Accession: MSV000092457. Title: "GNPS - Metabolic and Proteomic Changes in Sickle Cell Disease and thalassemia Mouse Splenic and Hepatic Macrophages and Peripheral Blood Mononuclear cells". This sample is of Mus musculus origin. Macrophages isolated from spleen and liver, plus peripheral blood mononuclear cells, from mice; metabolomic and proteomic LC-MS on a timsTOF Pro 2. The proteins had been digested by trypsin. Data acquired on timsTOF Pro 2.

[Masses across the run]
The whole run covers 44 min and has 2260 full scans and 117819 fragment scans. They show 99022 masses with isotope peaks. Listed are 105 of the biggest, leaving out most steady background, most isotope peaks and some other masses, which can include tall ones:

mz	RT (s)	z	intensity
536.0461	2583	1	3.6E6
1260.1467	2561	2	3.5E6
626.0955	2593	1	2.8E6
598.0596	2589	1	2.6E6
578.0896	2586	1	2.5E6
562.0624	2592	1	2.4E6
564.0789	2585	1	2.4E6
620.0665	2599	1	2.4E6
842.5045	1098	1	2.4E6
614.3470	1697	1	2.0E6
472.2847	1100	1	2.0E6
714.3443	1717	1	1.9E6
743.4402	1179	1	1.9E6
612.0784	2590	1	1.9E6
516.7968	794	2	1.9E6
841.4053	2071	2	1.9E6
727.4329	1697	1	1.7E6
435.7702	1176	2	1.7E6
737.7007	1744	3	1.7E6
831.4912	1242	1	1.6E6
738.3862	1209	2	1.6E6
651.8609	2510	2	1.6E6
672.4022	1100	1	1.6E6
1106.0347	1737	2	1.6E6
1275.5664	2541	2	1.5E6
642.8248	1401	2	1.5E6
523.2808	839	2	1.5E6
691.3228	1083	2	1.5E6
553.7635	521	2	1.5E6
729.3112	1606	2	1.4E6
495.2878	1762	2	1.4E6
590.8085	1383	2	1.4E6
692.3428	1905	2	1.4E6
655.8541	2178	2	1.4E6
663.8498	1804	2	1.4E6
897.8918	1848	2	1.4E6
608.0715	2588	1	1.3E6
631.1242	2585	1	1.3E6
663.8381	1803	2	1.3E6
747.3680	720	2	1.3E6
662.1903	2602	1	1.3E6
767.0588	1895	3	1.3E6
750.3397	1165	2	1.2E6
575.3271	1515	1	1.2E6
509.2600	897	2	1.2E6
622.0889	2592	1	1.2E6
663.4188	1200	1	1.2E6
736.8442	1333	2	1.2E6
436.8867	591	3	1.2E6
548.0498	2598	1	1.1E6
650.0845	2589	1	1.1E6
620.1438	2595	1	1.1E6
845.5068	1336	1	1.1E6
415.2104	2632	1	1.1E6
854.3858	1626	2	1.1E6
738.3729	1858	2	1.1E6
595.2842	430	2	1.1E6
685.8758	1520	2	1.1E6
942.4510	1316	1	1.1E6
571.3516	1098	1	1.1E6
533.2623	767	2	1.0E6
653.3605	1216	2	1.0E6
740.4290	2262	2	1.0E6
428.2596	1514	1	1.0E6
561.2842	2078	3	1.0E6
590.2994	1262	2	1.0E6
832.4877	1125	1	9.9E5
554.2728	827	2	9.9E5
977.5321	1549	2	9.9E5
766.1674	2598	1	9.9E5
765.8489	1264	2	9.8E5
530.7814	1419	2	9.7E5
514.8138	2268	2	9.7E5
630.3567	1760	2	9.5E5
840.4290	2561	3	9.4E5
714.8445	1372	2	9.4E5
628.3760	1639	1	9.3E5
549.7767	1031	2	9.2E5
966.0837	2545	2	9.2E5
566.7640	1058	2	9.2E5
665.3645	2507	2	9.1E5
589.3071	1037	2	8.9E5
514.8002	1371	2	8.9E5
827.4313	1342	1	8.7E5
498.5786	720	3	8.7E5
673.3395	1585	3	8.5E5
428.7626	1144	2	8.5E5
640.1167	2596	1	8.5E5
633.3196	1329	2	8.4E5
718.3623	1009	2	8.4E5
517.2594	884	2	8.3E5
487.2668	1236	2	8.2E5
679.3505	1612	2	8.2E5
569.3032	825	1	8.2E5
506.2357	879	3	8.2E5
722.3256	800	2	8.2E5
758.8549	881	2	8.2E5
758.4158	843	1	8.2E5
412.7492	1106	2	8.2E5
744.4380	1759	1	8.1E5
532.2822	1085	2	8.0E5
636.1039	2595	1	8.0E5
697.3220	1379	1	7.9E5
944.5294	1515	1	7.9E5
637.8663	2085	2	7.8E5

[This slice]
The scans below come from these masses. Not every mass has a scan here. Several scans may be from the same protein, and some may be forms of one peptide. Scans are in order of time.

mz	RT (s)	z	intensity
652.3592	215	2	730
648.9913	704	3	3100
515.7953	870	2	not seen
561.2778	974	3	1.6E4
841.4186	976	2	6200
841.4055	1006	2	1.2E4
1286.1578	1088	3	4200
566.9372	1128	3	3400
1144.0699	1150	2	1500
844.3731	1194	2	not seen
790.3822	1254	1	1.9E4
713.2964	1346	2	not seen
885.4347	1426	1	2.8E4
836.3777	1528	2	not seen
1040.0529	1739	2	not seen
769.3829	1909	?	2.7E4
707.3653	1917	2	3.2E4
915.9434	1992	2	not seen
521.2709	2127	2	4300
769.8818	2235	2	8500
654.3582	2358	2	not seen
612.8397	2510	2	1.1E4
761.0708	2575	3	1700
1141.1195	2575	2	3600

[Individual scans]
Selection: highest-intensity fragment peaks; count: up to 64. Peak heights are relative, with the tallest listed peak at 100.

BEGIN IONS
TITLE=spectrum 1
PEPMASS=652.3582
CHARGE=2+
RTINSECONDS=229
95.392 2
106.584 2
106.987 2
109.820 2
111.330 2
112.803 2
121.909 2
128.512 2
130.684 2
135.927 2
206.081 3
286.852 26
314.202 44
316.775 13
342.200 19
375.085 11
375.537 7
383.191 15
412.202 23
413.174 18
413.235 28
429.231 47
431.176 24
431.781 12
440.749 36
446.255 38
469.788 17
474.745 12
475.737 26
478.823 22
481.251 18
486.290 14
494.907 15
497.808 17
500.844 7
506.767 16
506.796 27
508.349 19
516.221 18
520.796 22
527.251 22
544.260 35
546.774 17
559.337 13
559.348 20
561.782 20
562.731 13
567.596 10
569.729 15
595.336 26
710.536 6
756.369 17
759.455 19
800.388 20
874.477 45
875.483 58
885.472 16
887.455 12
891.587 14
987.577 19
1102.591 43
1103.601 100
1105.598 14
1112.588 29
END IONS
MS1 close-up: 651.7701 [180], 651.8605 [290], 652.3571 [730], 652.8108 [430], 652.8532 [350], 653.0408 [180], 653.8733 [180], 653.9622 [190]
Peak assignments: none made
Proposed sequence: no peptide assigned

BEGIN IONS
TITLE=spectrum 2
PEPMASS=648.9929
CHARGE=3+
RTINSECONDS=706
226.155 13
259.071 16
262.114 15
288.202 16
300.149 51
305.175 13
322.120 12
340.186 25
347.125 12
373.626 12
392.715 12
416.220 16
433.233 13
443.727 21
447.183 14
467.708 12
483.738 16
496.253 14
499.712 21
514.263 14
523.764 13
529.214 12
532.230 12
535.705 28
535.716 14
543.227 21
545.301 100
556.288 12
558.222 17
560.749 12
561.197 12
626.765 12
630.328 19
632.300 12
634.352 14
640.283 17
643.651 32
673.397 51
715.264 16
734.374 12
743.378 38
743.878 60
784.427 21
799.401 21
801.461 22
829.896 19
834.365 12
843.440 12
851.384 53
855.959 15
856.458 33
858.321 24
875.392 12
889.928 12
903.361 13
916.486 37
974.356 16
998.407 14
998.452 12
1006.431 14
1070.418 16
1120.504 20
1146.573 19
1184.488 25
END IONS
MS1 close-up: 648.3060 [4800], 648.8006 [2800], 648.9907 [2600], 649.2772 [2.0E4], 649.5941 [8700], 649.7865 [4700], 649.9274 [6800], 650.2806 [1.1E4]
Peak assignments:
288.202: y2 +IR
545.301: y4 +QE
673.397: y5 +K
801.461: y6 +Q
916.486: y7 +D
1146.573: y9 +TE
630.328: y10(2+) +L
743.378: y12(2+) +PE
855.959: y14(2+) +PK
799.401: b7
784.427: y6-NH3
392.715: y6-NH3(2+)
514.263: y8-H2O(2+)
734.374: y12-H2O(2+)
340.186: internal PEL
743.878: y12(2+)+i
Proposed sequence: M(ox)SPKPELTEDQKQEIR
Conf.: 99%
Alternative assignments: none found

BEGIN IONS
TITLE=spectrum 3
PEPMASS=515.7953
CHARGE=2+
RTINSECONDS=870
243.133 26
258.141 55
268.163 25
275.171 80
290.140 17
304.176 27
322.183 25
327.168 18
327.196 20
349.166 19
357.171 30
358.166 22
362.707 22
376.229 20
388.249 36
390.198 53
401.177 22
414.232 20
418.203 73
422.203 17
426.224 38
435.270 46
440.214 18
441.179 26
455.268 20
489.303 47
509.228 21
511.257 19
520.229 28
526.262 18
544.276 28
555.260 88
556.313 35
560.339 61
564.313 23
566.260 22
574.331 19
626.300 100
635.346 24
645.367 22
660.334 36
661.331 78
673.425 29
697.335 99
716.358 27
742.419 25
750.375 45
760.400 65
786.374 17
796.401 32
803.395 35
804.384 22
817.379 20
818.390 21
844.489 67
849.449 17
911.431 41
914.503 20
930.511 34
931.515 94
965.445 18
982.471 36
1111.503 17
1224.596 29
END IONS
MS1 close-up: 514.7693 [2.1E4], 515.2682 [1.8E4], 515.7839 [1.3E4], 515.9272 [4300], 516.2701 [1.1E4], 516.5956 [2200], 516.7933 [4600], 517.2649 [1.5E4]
Peak assignments:
275.171: y2 +QK
388.249: y3 +I
489.303: y4 +T
560.339: y5 +A
673.425: y6 +L
844.489: y8 +GN
931.515: y9 +S
258.141: y2-NH3
414.232: y8-NH3(2+)
914.503: y9-NH3
Proposed sequence: VSGNLATIQK
Conf.: 99%
Alternative assignments: none found

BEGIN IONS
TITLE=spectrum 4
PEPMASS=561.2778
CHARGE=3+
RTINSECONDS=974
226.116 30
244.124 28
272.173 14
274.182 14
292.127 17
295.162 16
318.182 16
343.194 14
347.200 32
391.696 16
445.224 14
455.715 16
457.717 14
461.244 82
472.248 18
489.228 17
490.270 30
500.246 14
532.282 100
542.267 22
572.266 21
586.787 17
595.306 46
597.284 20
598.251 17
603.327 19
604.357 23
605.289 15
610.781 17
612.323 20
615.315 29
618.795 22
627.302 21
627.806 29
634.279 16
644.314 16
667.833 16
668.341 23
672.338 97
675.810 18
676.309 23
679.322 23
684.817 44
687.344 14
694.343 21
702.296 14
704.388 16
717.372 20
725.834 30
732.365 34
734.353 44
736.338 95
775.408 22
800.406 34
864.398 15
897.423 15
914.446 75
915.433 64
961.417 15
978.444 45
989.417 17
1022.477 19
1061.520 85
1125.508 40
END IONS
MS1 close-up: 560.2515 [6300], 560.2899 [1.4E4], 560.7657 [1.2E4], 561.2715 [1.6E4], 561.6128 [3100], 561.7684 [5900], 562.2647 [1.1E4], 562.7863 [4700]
Peak assignments:
347.200: y3 +TAR
461.244: y4 +N
532.282: y5 +A
679.322: y6 +M(ox)
736.338: y7 +G
864.398: y8 +Q
978.444: y9 +N
1125.508: y10 +F
627.302: y11(2+) +K
684.817: y12(2+) +D
734.353: y13(2+) +V
704.388: b6
615.315: y6-CH4SO
672.338: y7-CH4SO
914.446: y9-CH4SO
961.417: y9-NH3
595.306: y11-CH4SO(2+)
618.795: y11-NH3(2+)
675.810: y12-H2O(2+)
676.309: y12-NH3(2+)
725.834: y13-NH3(2+)
343.194: internal VDK
627.806: y11(2+)+i
Proposed sequence: TLVDKFNQGM(ox)ANTAR
Conf.: 99%
Alternative assignments: none found

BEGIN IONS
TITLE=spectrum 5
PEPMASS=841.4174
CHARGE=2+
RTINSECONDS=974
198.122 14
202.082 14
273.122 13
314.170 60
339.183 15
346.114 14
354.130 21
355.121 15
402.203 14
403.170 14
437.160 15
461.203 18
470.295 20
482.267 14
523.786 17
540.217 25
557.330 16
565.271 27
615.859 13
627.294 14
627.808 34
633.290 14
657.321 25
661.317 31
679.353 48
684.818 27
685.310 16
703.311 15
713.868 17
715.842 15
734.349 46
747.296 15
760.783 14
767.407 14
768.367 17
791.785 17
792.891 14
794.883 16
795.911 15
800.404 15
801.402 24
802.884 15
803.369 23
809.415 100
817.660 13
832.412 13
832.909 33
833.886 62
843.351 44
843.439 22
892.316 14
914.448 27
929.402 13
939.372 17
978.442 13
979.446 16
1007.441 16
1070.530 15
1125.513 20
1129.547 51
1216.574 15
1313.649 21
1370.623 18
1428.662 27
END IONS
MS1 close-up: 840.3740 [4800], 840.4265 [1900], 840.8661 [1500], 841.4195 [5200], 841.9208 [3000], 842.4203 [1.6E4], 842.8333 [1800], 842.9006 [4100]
Same neutral mass as scan 4, in a different charge state and at about the same time. The peaks in common include that scan's y9, y10, y12(2+) and y13(2+).
Peak assignments:
978.442: y9
1125.513: y10 +F
684.818: y12(2+) +DK
734.349: y13(2+) +V
557.330: b5
661.317: y6-H2O
800.404: y8-CH4SO
914.448: y9-CH4SO
801.402: b7-NH3
809.415: parent-CH4SO(2+)
832.412: parent-H2O(2+)
832.909: parent-NH3(2+)
979.446: y9+i
Proposed sequence: TLVDKFNQGM(ox)ANTAR
Conf.: 90%
Alternative assignments: none found

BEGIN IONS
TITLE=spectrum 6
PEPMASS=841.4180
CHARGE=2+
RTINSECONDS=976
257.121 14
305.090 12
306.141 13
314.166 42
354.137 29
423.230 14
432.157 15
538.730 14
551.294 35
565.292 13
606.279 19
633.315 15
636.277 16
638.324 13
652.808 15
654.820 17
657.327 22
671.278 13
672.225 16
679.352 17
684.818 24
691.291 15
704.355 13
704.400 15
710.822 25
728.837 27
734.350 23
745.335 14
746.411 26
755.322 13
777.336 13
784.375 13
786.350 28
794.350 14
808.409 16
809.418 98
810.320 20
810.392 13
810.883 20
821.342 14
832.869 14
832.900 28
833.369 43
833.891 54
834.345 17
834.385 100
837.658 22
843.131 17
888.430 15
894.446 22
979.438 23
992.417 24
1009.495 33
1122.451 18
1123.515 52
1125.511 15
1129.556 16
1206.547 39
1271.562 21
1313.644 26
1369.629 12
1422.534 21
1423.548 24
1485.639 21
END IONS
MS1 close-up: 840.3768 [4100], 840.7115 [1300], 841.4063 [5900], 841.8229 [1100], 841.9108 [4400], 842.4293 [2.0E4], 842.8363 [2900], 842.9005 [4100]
The same precursor as scan 5 and at about the same time. The peaks in common include that scan's y10, y12(2+) and y13(2+).
Peak assignments:
1125.511: y10
684.818: y12(2+) +DK
734.350: y13(2+) +V
704.400: b6
809.418: parent-CH4SO(2+)
832.900: parent-NH3(2+)
Proposed sequence: TLVDKFNQGM(ox)ANTAR
Conf.: 90%
Alternative assignments: none found
Looks chimeric with: VVDVM(ox)DNSQQQTFR (2+, m/z 841.89): y4 551.294, y5 679.352, y7 894.446, y9 1123.515

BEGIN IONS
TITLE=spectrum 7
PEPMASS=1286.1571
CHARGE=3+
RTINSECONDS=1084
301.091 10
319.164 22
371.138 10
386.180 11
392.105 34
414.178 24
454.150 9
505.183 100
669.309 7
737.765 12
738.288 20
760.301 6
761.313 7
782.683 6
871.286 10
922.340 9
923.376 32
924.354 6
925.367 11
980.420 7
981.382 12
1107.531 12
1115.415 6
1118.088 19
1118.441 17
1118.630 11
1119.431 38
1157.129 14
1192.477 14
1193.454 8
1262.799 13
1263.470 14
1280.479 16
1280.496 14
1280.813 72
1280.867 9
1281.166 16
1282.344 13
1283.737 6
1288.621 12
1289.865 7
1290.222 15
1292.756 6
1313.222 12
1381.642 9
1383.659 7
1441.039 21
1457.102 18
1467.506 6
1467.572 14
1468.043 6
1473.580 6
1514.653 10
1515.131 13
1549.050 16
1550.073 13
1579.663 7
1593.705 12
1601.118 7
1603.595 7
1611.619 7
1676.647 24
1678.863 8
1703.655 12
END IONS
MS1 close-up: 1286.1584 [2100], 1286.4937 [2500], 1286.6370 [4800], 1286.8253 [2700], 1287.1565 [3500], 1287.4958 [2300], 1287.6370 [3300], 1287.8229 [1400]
Peak assignments:
738.288: y7
1467.572: y27(2+)
1549.050: y28(2+) +Y
1676.647: y31(2+) +PGT
392.105: b3 +AC(cam)C(cam)
505.183: b4 +L
760.301: b7 +PGT
923.376: b8 +Y
1192.477: b11 +GPD
1611.619: y15-H2O
1115.415: y21-H2O(2+)
1441.039: b26-H2O(2+)
1703.655: b31-NH3(2+)
1280.479: parent-NH3(3+)
1280.813: parent-NH3(3+)+i
Proposed sequence: AC(cam)C(cam)LPGTYGPDC(cam)QEC(cam)QGGSERPC(cam)SGNGYC(cam)SGDGSR
Conf.: 60%
Alternative assignments: none found

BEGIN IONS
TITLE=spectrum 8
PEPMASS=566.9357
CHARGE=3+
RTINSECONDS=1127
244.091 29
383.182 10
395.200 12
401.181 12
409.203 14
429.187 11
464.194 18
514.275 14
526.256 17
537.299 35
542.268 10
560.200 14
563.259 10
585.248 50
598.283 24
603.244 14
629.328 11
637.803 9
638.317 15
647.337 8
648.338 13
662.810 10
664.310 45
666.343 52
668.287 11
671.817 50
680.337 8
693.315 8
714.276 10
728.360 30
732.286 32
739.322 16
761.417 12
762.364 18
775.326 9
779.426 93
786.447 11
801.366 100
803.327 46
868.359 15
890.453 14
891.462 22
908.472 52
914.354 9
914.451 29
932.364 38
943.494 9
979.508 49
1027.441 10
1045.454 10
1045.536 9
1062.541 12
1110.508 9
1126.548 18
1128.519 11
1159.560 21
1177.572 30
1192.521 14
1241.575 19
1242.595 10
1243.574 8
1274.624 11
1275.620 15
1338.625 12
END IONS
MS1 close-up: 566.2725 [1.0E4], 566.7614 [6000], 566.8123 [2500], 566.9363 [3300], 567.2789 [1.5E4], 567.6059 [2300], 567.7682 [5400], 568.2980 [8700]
Peak assignments:
464.194: y3 +C(cam)ER
563.259: y4 +V
664.310: y5 +T
801.366: y6 +H
401.181: y6(2+)
914.451: y7 +L
526.256: y8(2+) +H
598.283: y10(2+) +GS
671.817: y11(2+) +F
728.360: y12(2+) +I
244.091: b2 +DQ
662.810: y11-H2O(2+)
395.200: internal GSHL
429.187: internal FGSH
Proposed sequence: DQIFGSHLHTVC(cam)ER
Conf.: 99%
Alternative assignments: none found

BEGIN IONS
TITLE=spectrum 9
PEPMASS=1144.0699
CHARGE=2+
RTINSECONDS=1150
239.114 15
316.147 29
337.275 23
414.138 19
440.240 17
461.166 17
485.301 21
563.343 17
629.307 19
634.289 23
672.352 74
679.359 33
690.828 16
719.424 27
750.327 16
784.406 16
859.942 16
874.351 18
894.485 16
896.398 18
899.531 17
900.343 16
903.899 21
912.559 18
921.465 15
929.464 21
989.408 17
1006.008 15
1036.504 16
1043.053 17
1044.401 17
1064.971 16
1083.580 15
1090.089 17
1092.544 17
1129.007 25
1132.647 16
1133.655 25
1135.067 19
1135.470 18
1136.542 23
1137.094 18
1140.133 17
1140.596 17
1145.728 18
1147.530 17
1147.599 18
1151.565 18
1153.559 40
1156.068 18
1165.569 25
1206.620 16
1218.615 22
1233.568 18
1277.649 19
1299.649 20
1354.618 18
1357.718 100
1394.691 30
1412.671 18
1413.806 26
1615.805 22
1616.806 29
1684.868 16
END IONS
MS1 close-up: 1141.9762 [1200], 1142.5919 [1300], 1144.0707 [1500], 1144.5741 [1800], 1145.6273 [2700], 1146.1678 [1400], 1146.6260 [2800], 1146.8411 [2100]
Peak assignments:
1615.805: y16
1043.053: y20(2+)
316.147: b3 +SDI
672.352: b6 +LKD
1153.559: b11
1354.618: b13 +NS
921.465: y18-NH3(2+)
1136.542: b11-NH3
1135.067: parent-H2O(2+)
1616.806: y16+i
Proposed sequence: SDILKDPPSEANSIQSANATTK
Conf.: 60%
Alternative assignments: none found

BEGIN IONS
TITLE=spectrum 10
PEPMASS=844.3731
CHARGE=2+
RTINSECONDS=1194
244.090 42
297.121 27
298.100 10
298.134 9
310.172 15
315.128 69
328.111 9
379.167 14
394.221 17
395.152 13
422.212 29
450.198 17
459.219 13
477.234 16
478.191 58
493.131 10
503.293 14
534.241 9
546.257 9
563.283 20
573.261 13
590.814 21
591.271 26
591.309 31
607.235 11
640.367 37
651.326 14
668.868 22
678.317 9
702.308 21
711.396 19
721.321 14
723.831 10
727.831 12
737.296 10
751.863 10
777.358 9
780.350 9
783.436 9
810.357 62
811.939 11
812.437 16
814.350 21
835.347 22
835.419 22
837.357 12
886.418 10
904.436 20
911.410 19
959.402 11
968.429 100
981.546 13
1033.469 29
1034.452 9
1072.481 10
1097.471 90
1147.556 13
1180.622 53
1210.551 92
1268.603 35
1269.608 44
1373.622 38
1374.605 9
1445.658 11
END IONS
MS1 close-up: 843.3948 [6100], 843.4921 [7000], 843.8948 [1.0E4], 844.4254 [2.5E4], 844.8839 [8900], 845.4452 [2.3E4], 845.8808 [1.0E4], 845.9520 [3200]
Peak assignments:
503.293: y4
810.357: y6 +C(cam)M(ox)
911.410: y7 +T
968.429: y8 +G
1097.471: y9 +E
1210.551: y10 +L
1373.622: y11 +Y
244.090: b2 +DQ
315.128: b3 +A
478.191: b4 +Y
591.271: b5 +L
1033.469: y9-CH4SO
678.317: y11-H2O(2+)
297.121: b3-H2O
298.100: b3-NH3
573.261: b5-H2O
702.308: b6-H2O
450.198: a4
563.283: a5
477.234: internal AYLE
Proposed sequence: DQAYLEGTC(cam)M(ox)QSLR
Conf.: 99%
Alternative assignments: none found

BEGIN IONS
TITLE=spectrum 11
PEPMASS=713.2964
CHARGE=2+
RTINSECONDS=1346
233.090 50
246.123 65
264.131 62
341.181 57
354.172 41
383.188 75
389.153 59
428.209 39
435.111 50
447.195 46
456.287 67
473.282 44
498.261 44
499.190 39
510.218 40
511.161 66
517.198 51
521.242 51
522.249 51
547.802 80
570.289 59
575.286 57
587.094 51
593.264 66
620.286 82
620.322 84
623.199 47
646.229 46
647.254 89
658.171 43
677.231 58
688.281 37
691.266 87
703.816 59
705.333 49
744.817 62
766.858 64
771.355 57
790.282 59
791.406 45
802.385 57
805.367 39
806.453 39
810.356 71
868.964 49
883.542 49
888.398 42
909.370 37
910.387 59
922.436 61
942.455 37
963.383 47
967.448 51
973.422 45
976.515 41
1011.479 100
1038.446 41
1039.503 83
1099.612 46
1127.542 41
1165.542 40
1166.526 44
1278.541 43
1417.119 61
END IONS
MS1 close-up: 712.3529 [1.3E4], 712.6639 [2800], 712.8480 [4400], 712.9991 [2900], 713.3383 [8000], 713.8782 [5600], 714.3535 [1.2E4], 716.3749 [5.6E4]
Peak assignments:
521.242: y4
620.322: y5 +V
909.370: y7 +C(cam)E
389.153: b3 +DC(cam)I
517.198: b4 +Q
677.231: b5 +C(cam)
447.195: y3-NH3
510.218: y8-H2O(2+)
647.254: y10-NH3(2+)
499.190: b4-H2O
Proposed sequence: DC(cam)IQC(cam)EVGW(diox)AR
Conf.: 30%
Alternative assignments: none found

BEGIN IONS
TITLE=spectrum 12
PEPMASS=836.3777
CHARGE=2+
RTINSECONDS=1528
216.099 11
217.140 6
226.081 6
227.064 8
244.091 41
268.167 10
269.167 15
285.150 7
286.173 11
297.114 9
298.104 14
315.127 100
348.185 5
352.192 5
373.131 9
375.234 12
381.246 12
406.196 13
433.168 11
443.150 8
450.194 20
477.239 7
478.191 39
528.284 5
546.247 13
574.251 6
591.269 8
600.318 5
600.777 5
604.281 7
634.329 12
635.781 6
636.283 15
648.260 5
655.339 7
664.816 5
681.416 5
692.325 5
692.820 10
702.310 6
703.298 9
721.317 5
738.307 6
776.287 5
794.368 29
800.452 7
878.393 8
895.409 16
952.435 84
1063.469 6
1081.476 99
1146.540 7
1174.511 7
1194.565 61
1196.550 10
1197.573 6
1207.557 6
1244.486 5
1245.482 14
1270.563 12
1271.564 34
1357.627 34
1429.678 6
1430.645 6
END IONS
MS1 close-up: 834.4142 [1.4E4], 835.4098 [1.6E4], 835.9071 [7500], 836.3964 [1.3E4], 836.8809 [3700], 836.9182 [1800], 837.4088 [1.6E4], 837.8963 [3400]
Against scan 10, this peptide measures about 15.99 Da lighter. Shared peaks include scan 10's b2, b3, b4 and b5. Moved by the same mass: scan 10's y6 to 794.368, y7 to 895.409, y8 to 952.435, y9 to 1081.476, y10 to 1194.565.
Peak assignments:
375.234: y3 +SLR
634.329: y5 +MQ
794.368: y6 +C(cam)
895.409: y7 +T
952.435: y8 +G
1081.476: y9 +E
1194.565: y10 +L
1357.627: y11 +Y
244.091: b2 +DQ
315.127: b3 +A
478.191: b4 +Y
591.269: b5 +L
878.393: b8 +EGT
1063.469: y9-H2O
226.081: b2-H2O
227.064: b2-NH3
297.114: b3-H2O
298.104: b3-NH3
574.251: b5-NH3
702.310: b6-H2O
703.298: b6-NH3
216.099: a2
450.194: a4
406.196: internal YLE
Proposed sequence: DQAYLEGTC(cam)MQSLR
Conf.: 99%
Alternative assignments: none found

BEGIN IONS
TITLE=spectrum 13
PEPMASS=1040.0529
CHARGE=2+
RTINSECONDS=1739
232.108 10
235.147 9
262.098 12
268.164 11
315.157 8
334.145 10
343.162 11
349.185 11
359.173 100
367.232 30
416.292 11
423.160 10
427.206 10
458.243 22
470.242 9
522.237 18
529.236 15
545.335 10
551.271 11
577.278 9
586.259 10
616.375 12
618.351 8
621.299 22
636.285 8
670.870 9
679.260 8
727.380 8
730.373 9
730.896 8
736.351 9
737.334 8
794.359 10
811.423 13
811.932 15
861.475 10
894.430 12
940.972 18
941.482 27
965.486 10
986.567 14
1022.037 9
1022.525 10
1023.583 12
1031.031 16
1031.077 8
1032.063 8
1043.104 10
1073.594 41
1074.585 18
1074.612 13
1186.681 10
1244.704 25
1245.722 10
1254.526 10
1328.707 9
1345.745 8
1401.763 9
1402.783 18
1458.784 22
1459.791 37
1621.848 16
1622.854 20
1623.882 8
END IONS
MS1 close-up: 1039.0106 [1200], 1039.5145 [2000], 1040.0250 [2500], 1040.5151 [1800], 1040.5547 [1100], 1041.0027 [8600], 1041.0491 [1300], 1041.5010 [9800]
Peak assignments:
416.292: y3 +LKR
545.335: y4 +E
616.375: y5 +A
986.567: y8 +EQI
1073.594: y9 +S
1186.681: y10 +I
1401.763: y13 +GTG
1458.784: y14 +G
1621.848: y15 +Y
811.423: y15(2+)
940.972: y17(2+) +C(cam)V
359.173: b3 +VVC(cam)
458.243: b4 +V
621.299: b5 +Y
1031.031: parent-H2O(2+)
522.237: internal VC(cam)VY
941.482: y17(2+)+i
1459.791: y14+i
1622.854: y15+i
Proposed sequence: VVC(cam)VYGGTGISEQIAELKR
Conf.: 99%
Alternative assignments: none found

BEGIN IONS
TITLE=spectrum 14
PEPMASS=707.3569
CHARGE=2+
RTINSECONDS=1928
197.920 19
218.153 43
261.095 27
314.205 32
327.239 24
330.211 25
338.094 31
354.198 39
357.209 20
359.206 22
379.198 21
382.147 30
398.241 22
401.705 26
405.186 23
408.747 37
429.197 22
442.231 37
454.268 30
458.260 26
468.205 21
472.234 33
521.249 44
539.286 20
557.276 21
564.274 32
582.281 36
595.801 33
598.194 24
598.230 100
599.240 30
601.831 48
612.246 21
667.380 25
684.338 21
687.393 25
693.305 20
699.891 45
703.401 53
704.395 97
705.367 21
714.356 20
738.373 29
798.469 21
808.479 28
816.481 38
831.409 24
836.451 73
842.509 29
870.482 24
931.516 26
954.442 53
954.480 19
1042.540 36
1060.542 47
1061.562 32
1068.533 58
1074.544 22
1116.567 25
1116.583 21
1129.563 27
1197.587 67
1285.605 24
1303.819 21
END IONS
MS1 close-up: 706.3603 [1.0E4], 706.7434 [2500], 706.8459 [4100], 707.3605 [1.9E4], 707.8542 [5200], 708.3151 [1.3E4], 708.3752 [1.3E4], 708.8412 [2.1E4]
Peak assignments:
218.153: y2 +AK
703.401: y6
816.481: y7 +I
408.747: y7(2+)
931.516: y8 +D
1060.542: y9 +E
598.230: b5
954.442: b8 +IKD
798.469: y7-H2O
1042.540: y9-H2O
693.305: b6-H2O
429.197: internal DLEA
Proposed sequence: (pyro)-QLEEDIKDLEAK
Conf.: 99%
Alternative assignments: none found

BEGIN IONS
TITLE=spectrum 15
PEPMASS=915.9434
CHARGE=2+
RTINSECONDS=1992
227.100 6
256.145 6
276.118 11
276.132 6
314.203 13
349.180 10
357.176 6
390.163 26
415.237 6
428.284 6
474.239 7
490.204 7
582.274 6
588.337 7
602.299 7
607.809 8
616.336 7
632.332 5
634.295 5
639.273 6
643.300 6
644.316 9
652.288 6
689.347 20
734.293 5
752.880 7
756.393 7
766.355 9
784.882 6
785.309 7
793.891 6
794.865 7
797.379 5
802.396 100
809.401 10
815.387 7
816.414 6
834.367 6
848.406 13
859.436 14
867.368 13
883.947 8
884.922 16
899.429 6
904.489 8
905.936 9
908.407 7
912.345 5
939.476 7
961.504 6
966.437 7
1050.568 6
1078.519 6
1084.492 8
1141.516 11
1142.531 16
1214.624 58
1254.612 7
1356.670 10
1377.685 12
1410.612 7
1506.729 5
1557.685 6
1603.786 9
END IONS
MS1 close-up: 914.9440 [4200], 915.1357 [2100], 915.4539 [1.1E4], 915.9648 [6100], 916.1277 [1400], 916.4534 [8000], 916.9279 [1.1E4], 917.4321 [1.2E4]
Peak assignments:
1084.492: y9
1141.516: y10 +G
1254.612: y11 +L
314.203: b3 +TVL
474.239: b4 +C(cam)
1078.519: b10
905.936: parent-H2O(2+)
Proposed sequence: TVLC(cam)TLGGFEELQSM(ox)K selected as M+2
Conf.: 75%
Alternative assignments: none found

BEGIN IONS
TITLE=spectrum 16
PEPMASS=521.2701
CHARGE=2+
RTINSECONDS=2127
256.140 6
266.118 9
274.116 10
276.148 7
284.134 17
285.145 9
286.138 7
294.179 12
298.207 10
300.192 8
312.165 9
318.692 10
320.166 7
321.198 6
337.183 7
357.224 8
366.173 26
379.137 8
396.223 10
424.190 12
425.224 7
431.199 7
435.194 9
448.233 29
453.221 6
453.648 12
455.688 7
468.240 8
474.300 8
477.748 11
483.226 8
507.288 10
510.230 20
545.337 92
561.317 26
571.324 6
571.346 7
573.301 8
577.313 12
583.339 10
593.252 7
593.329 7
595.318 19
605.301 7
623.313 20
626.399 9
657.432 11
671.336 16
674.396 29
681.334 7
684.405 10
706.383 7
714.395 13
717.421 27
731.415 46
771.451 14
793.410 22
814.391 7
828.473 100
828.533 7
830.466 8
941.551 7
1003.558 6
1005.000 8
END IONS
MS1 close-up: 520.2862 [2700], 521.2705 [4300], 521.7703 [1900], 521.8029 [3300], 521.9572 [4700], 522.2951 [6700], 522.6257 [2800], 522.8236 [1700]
Peak assignments: none made
Proposed sequence: unassigned
A peptide near this m/z would explain some peaks: DIHSGLIGPLLIC(cam)R (3+, m/z 521.96): y3 448.233, b5 510.230, y4 561.317, b6 623.313, y6 771.451, y7 828.473, b10 1003.558

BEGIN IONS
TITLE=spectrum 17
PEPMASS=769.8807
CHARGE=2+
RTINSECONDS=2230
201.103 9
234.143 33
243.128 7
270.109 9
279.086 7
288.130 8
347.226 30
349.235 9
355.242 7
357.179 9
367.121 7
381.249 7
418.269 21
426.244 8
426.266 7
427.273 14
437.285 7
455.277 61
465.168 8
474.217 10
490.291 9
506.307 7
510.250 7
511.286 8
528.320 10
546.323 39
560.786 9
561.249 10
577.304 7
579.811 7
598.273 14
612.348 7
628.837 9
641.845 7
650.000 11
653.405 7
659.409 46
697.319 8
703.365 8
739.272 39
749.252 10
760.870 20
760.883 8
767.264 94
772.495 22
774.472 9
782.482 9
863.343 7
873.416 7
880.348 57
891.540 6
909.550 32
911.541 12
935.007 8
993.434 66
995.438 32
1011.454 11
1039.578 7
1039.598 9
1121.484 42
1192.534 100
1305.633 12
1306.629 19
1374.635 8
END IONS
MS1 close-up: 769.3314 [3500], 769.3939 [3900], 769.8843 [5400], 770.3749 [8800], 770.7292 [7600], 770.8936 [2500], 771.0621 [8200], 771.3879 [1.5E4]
Peak assignments:
234.143: y2 +SK
347.226: y3 +I
418.269: y4 +A
546.323: y5 +Q
659.409: y6 +L
772.495: y7 +L
909.550: y8 +H
455.277: y8(2+)
577.304: y10(2+) +DE
641.845: y11(2+) +E
767.264: b6
880.348: b7 +L
993.434: b8 +L
1121.484: b9 +Q
561.249: b9(2+)
1192.534: b10 +A
1305.633: b11 +I
528.320: y5-H2O
891.540: y8-H2O
511.286: y9-NH3(2+)
749.252: b6-H2O
1374.635: b12-H2O
739.272: a6
760.870: parent-H2O(2+)
426.266: internal LLQA
Proposed sequence: C(pyrocam)LEDEHLLQAISK
Conf.: 70%
Alternative assignments: none found

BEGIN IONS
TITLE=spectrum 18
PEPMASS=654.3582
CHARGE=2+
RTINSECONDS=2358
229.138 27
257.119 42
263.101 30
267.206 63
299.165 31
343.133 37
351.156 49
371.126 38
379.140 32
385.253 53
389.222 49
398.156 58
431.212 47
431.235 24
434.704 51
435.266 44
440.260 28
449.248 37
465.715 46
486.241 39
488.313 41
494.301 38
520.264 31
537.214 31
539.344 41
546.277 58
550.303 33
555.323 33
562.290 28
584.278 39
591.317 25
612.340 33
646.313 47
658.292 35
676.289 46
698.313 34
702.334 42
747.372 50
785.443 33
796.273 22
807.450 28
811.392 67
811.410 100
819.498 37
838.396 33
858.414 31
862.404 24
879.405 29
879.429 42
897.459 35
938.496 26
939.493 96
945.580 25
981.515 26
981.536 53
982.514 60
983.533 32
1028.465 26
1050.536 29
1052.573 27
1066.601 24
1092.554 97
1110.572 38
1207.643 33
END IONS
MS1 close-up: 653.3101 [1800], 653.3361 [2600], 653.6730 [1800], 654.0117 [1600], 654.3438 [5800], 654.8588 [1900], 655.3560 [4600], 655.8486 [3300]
Peak assignments:
435.266: y3 +FLR
811.410: y6 +FDN
981.515: y8 +GL
1092.554: y9-NH3
546.277: y9-H2O(2+)
Proposed sequence: VVQGLFDNFLR
Conf.: 50%
Alternative assignments: none found

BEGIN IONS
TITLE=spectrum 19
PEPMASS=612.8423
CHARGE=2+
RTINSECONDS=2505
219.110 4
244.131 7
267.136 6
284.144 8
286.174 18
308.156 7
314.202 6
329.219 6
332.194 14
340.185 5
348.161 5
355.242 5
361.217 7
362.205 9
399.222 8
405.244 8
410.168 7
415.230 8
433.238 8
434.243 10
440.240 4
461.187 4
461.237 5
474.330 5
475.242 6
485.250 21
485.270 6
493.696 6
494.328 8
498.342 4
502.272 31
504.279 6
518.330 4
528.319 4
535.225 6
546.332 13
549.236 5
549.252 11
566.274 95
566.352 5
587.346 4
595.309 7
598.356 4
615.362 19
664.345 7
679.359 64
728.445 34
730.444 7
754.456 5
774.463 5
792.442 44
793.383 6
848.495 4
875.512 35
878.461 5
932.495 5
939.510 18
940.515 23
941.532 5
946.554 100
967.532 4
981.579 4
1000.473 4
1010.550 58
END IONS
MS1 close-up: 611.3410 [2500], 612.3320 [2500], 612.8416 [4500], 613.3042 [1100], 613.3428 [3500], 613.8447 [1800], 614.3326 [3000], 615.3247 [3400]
Peak assignments:
566.274: y4
679.359: y5 +L
340.185: y5(2+)
792.442: y6 +L
939.510: y7 +F
1010.550: y8 +A
286.174: b3 +TIA
433.238: b4 +F
546.332: b5 +L
549.252: y4-NH3
615.362: y5-CH4SO
728.445: y6-CH4SO
875.512: y7-CH4SO
946.554: y8-CH4SO
415.230: b4-H2O
528.319: b5-H2O
518.330: a5
332.194: internal IAF
Proposed sequence: TIAFLLPM(ox)FR
Conf.: 99%
Alternative assignments: none found

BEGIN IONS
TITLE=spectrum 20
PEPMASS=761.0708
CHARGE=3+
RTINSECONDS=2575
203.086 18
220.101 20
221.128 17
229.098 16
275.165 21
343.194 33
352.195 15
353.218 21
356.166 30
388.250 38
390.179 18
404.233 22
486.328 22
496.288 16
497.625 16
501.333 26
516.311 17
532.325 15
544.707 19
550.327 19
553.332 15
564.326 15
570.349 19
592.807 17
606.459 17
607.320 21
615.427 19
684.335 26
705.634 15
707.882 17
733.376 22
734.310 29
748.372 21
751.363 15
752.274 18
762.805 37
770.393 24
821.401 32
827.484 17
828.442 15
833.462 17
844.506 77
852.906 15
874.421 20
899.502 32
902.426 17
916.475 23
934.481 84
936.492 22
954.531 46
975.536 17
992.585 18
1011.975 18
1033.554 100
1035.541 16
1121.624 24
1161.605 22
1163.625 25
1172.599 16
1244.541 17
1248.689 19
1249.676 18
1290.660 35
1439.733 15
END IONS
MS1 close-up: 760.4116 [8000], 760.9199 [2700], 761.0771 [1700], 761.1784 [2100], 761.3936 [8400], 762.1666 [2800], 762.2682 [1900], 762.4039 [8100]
Peak assignments:
388.250: y3 +IQK
501.333: y4 +I
844.506: y7 +TEI
496.288: y8(2+) +F
1248.689: y10 +QE
899.502: y15(2+)
356.166: b3 +C(pyrocam)IV
684.335: b6 +QVT
821.401: b7 +H
934.481: b8 +L
1033.554: b9 +V
1161.605: b10 +Q
1290.660: b11 +E
827.484: y7-NH3
954.531: y16-H2O(2+)
916.475: b8-H2O
229.098: a2
352.195: internal THL
Proposed sequence: C(pyrocam)IVQVTHLVQEFTEIIIQK
Conf.: 70%
Alternative assignments: none found

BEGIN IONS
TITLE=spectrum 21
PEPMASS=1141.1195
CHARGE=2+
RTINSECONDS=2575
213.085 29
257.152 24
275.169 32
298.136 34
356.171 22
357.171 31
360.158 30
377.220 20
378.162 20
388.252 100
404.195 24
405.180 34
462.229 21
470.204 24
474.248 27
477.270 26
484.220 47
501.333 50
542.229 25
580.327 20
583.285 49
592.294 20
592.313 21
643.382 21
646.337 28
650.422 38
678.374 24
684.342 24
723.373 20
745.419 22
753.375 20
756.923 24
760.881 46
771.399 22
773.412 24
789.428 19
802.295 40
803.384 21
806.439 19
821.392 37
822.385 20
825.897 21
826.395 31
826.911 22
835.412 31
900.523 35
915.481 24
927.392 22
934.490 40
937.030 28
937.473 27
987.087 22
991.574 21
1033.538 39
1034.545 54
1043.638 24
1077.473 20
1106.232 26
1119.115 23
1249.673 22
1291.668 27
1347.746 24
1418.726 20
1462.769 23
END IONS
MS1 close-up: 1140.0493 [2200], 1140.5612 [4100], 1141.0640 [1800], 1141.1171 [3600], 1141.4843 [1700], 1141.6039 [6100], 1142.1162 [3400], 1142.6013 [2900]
Peak assignments:
275.169: y2 +QK
388.252: y3 +I
501.333: y4 +I
991.574: y8
1347.746: y11 +VQE
484.220: b4
583.285: b5 +V
684.342: b6 +T
821.392: b7 +H
934.490: b8 +L
1033.538: b9 +V
803.384: b7-H2O
760.881: b13-H2O(2+)
825.897: b14-NH3(2+)
378.162: internal EFT
826.395: b14-NH3(2+)+i
Proposed sequence: C(cam)IVQ(-nh3)VTHLVQEFTEIIIQK
Conf.: 70%
Alternative assignments: none found

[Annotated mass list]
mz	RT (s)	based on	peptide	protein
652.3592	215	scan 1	unlabelled	-
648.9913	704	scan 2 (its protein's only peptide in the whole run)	M(ox)SPKPELTEDQKQEIR	Cetn2 (rests on one peptide)
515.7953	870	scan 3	VSGNLATIQK	Arhgap15
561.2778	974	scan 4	TLVDKFNQGM(ox)ANTAR	Creld2
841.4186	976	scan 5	TLVDKFNQGM(ox)ANTAR	Creld2
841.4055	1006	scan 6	TLVDKFNQGM(ox)ANTAR	Creld2
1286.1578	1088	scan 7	AC(cam)C(cam)LPGTYGPDC(cam)QEC(cam)QGGSERPC(cam)SGNGYC(cam)SGDGSR (uncertain)	Creld2, if the peptide is right
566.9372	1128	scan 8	DQIFGSHLHTVC(cam)ER	Arhgap15
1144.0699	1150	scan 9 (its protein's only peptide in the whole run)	SDILKDPPSEANSIQSANATTK (uncertain)	Rybp, if the peptide is right (rests on one peptide)
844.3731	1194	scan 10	DQAYLEGTC(cam)M(ox)QSLR	H2-Q7 (or a close relative)
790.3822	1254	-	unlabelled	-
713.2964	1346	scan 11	DC(cam)IQC(cam)EVGW(diox)AR (only a guess)	Creld2, if the peptide is right
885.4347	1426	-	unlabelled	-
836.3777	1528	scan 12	DQAYLEGTC(cam)MQSLR	H2-Q7 (or a close relative)
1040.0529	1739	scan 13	VVC(cam)VYGGTGISEQIAELKR	Ddx46
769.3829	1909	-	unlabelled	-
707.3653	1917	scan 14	(pyro)-QLEEDIKDLEAK	Mtmr6
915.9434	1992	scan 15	TVLC(cam)TLGGFEELQSM(ox)K selected as M+2 (uncertain)	Strip1, if the peptide is right
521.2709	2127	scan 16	unlabelled	-
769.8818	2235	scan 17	C(pyrocam)LEDEHLLQAISK (uncertain)	Mtmr6, if the peptide is right
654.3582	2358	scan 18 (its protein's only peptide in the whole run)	VVQGLFDNFLR (only a guess)	Chtf18, if the peptide is right (rests on one peptide)
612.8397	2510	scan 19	TIAFLLPM(ox)FR	Ddx46
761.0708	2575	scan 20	C(pyrocam)IVQVTHLVQEFTEIIIQK (uncertain)	Pecam1, if the peptide is right
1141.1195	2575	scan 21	C(cam)IVQ(-nh3)VTHLVQEFTEIIIQK (uncertain)	Pecam1, if the peptide is right

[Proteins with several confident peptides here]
- Scans 3 and 8: 2 peptides of Rho GTPase-activating protein 15 (Arhgap15, Q811M1). These scans cover residues 282-295 and 324-333 of its 481 residues.
- Scans 13 and 19: 2 peptides of Probable ATP-dependent RNA helicase DDX46 (Ddx46, Q569Z5). These scans cover residues 423-432 and 476-494 of its 1032 residues.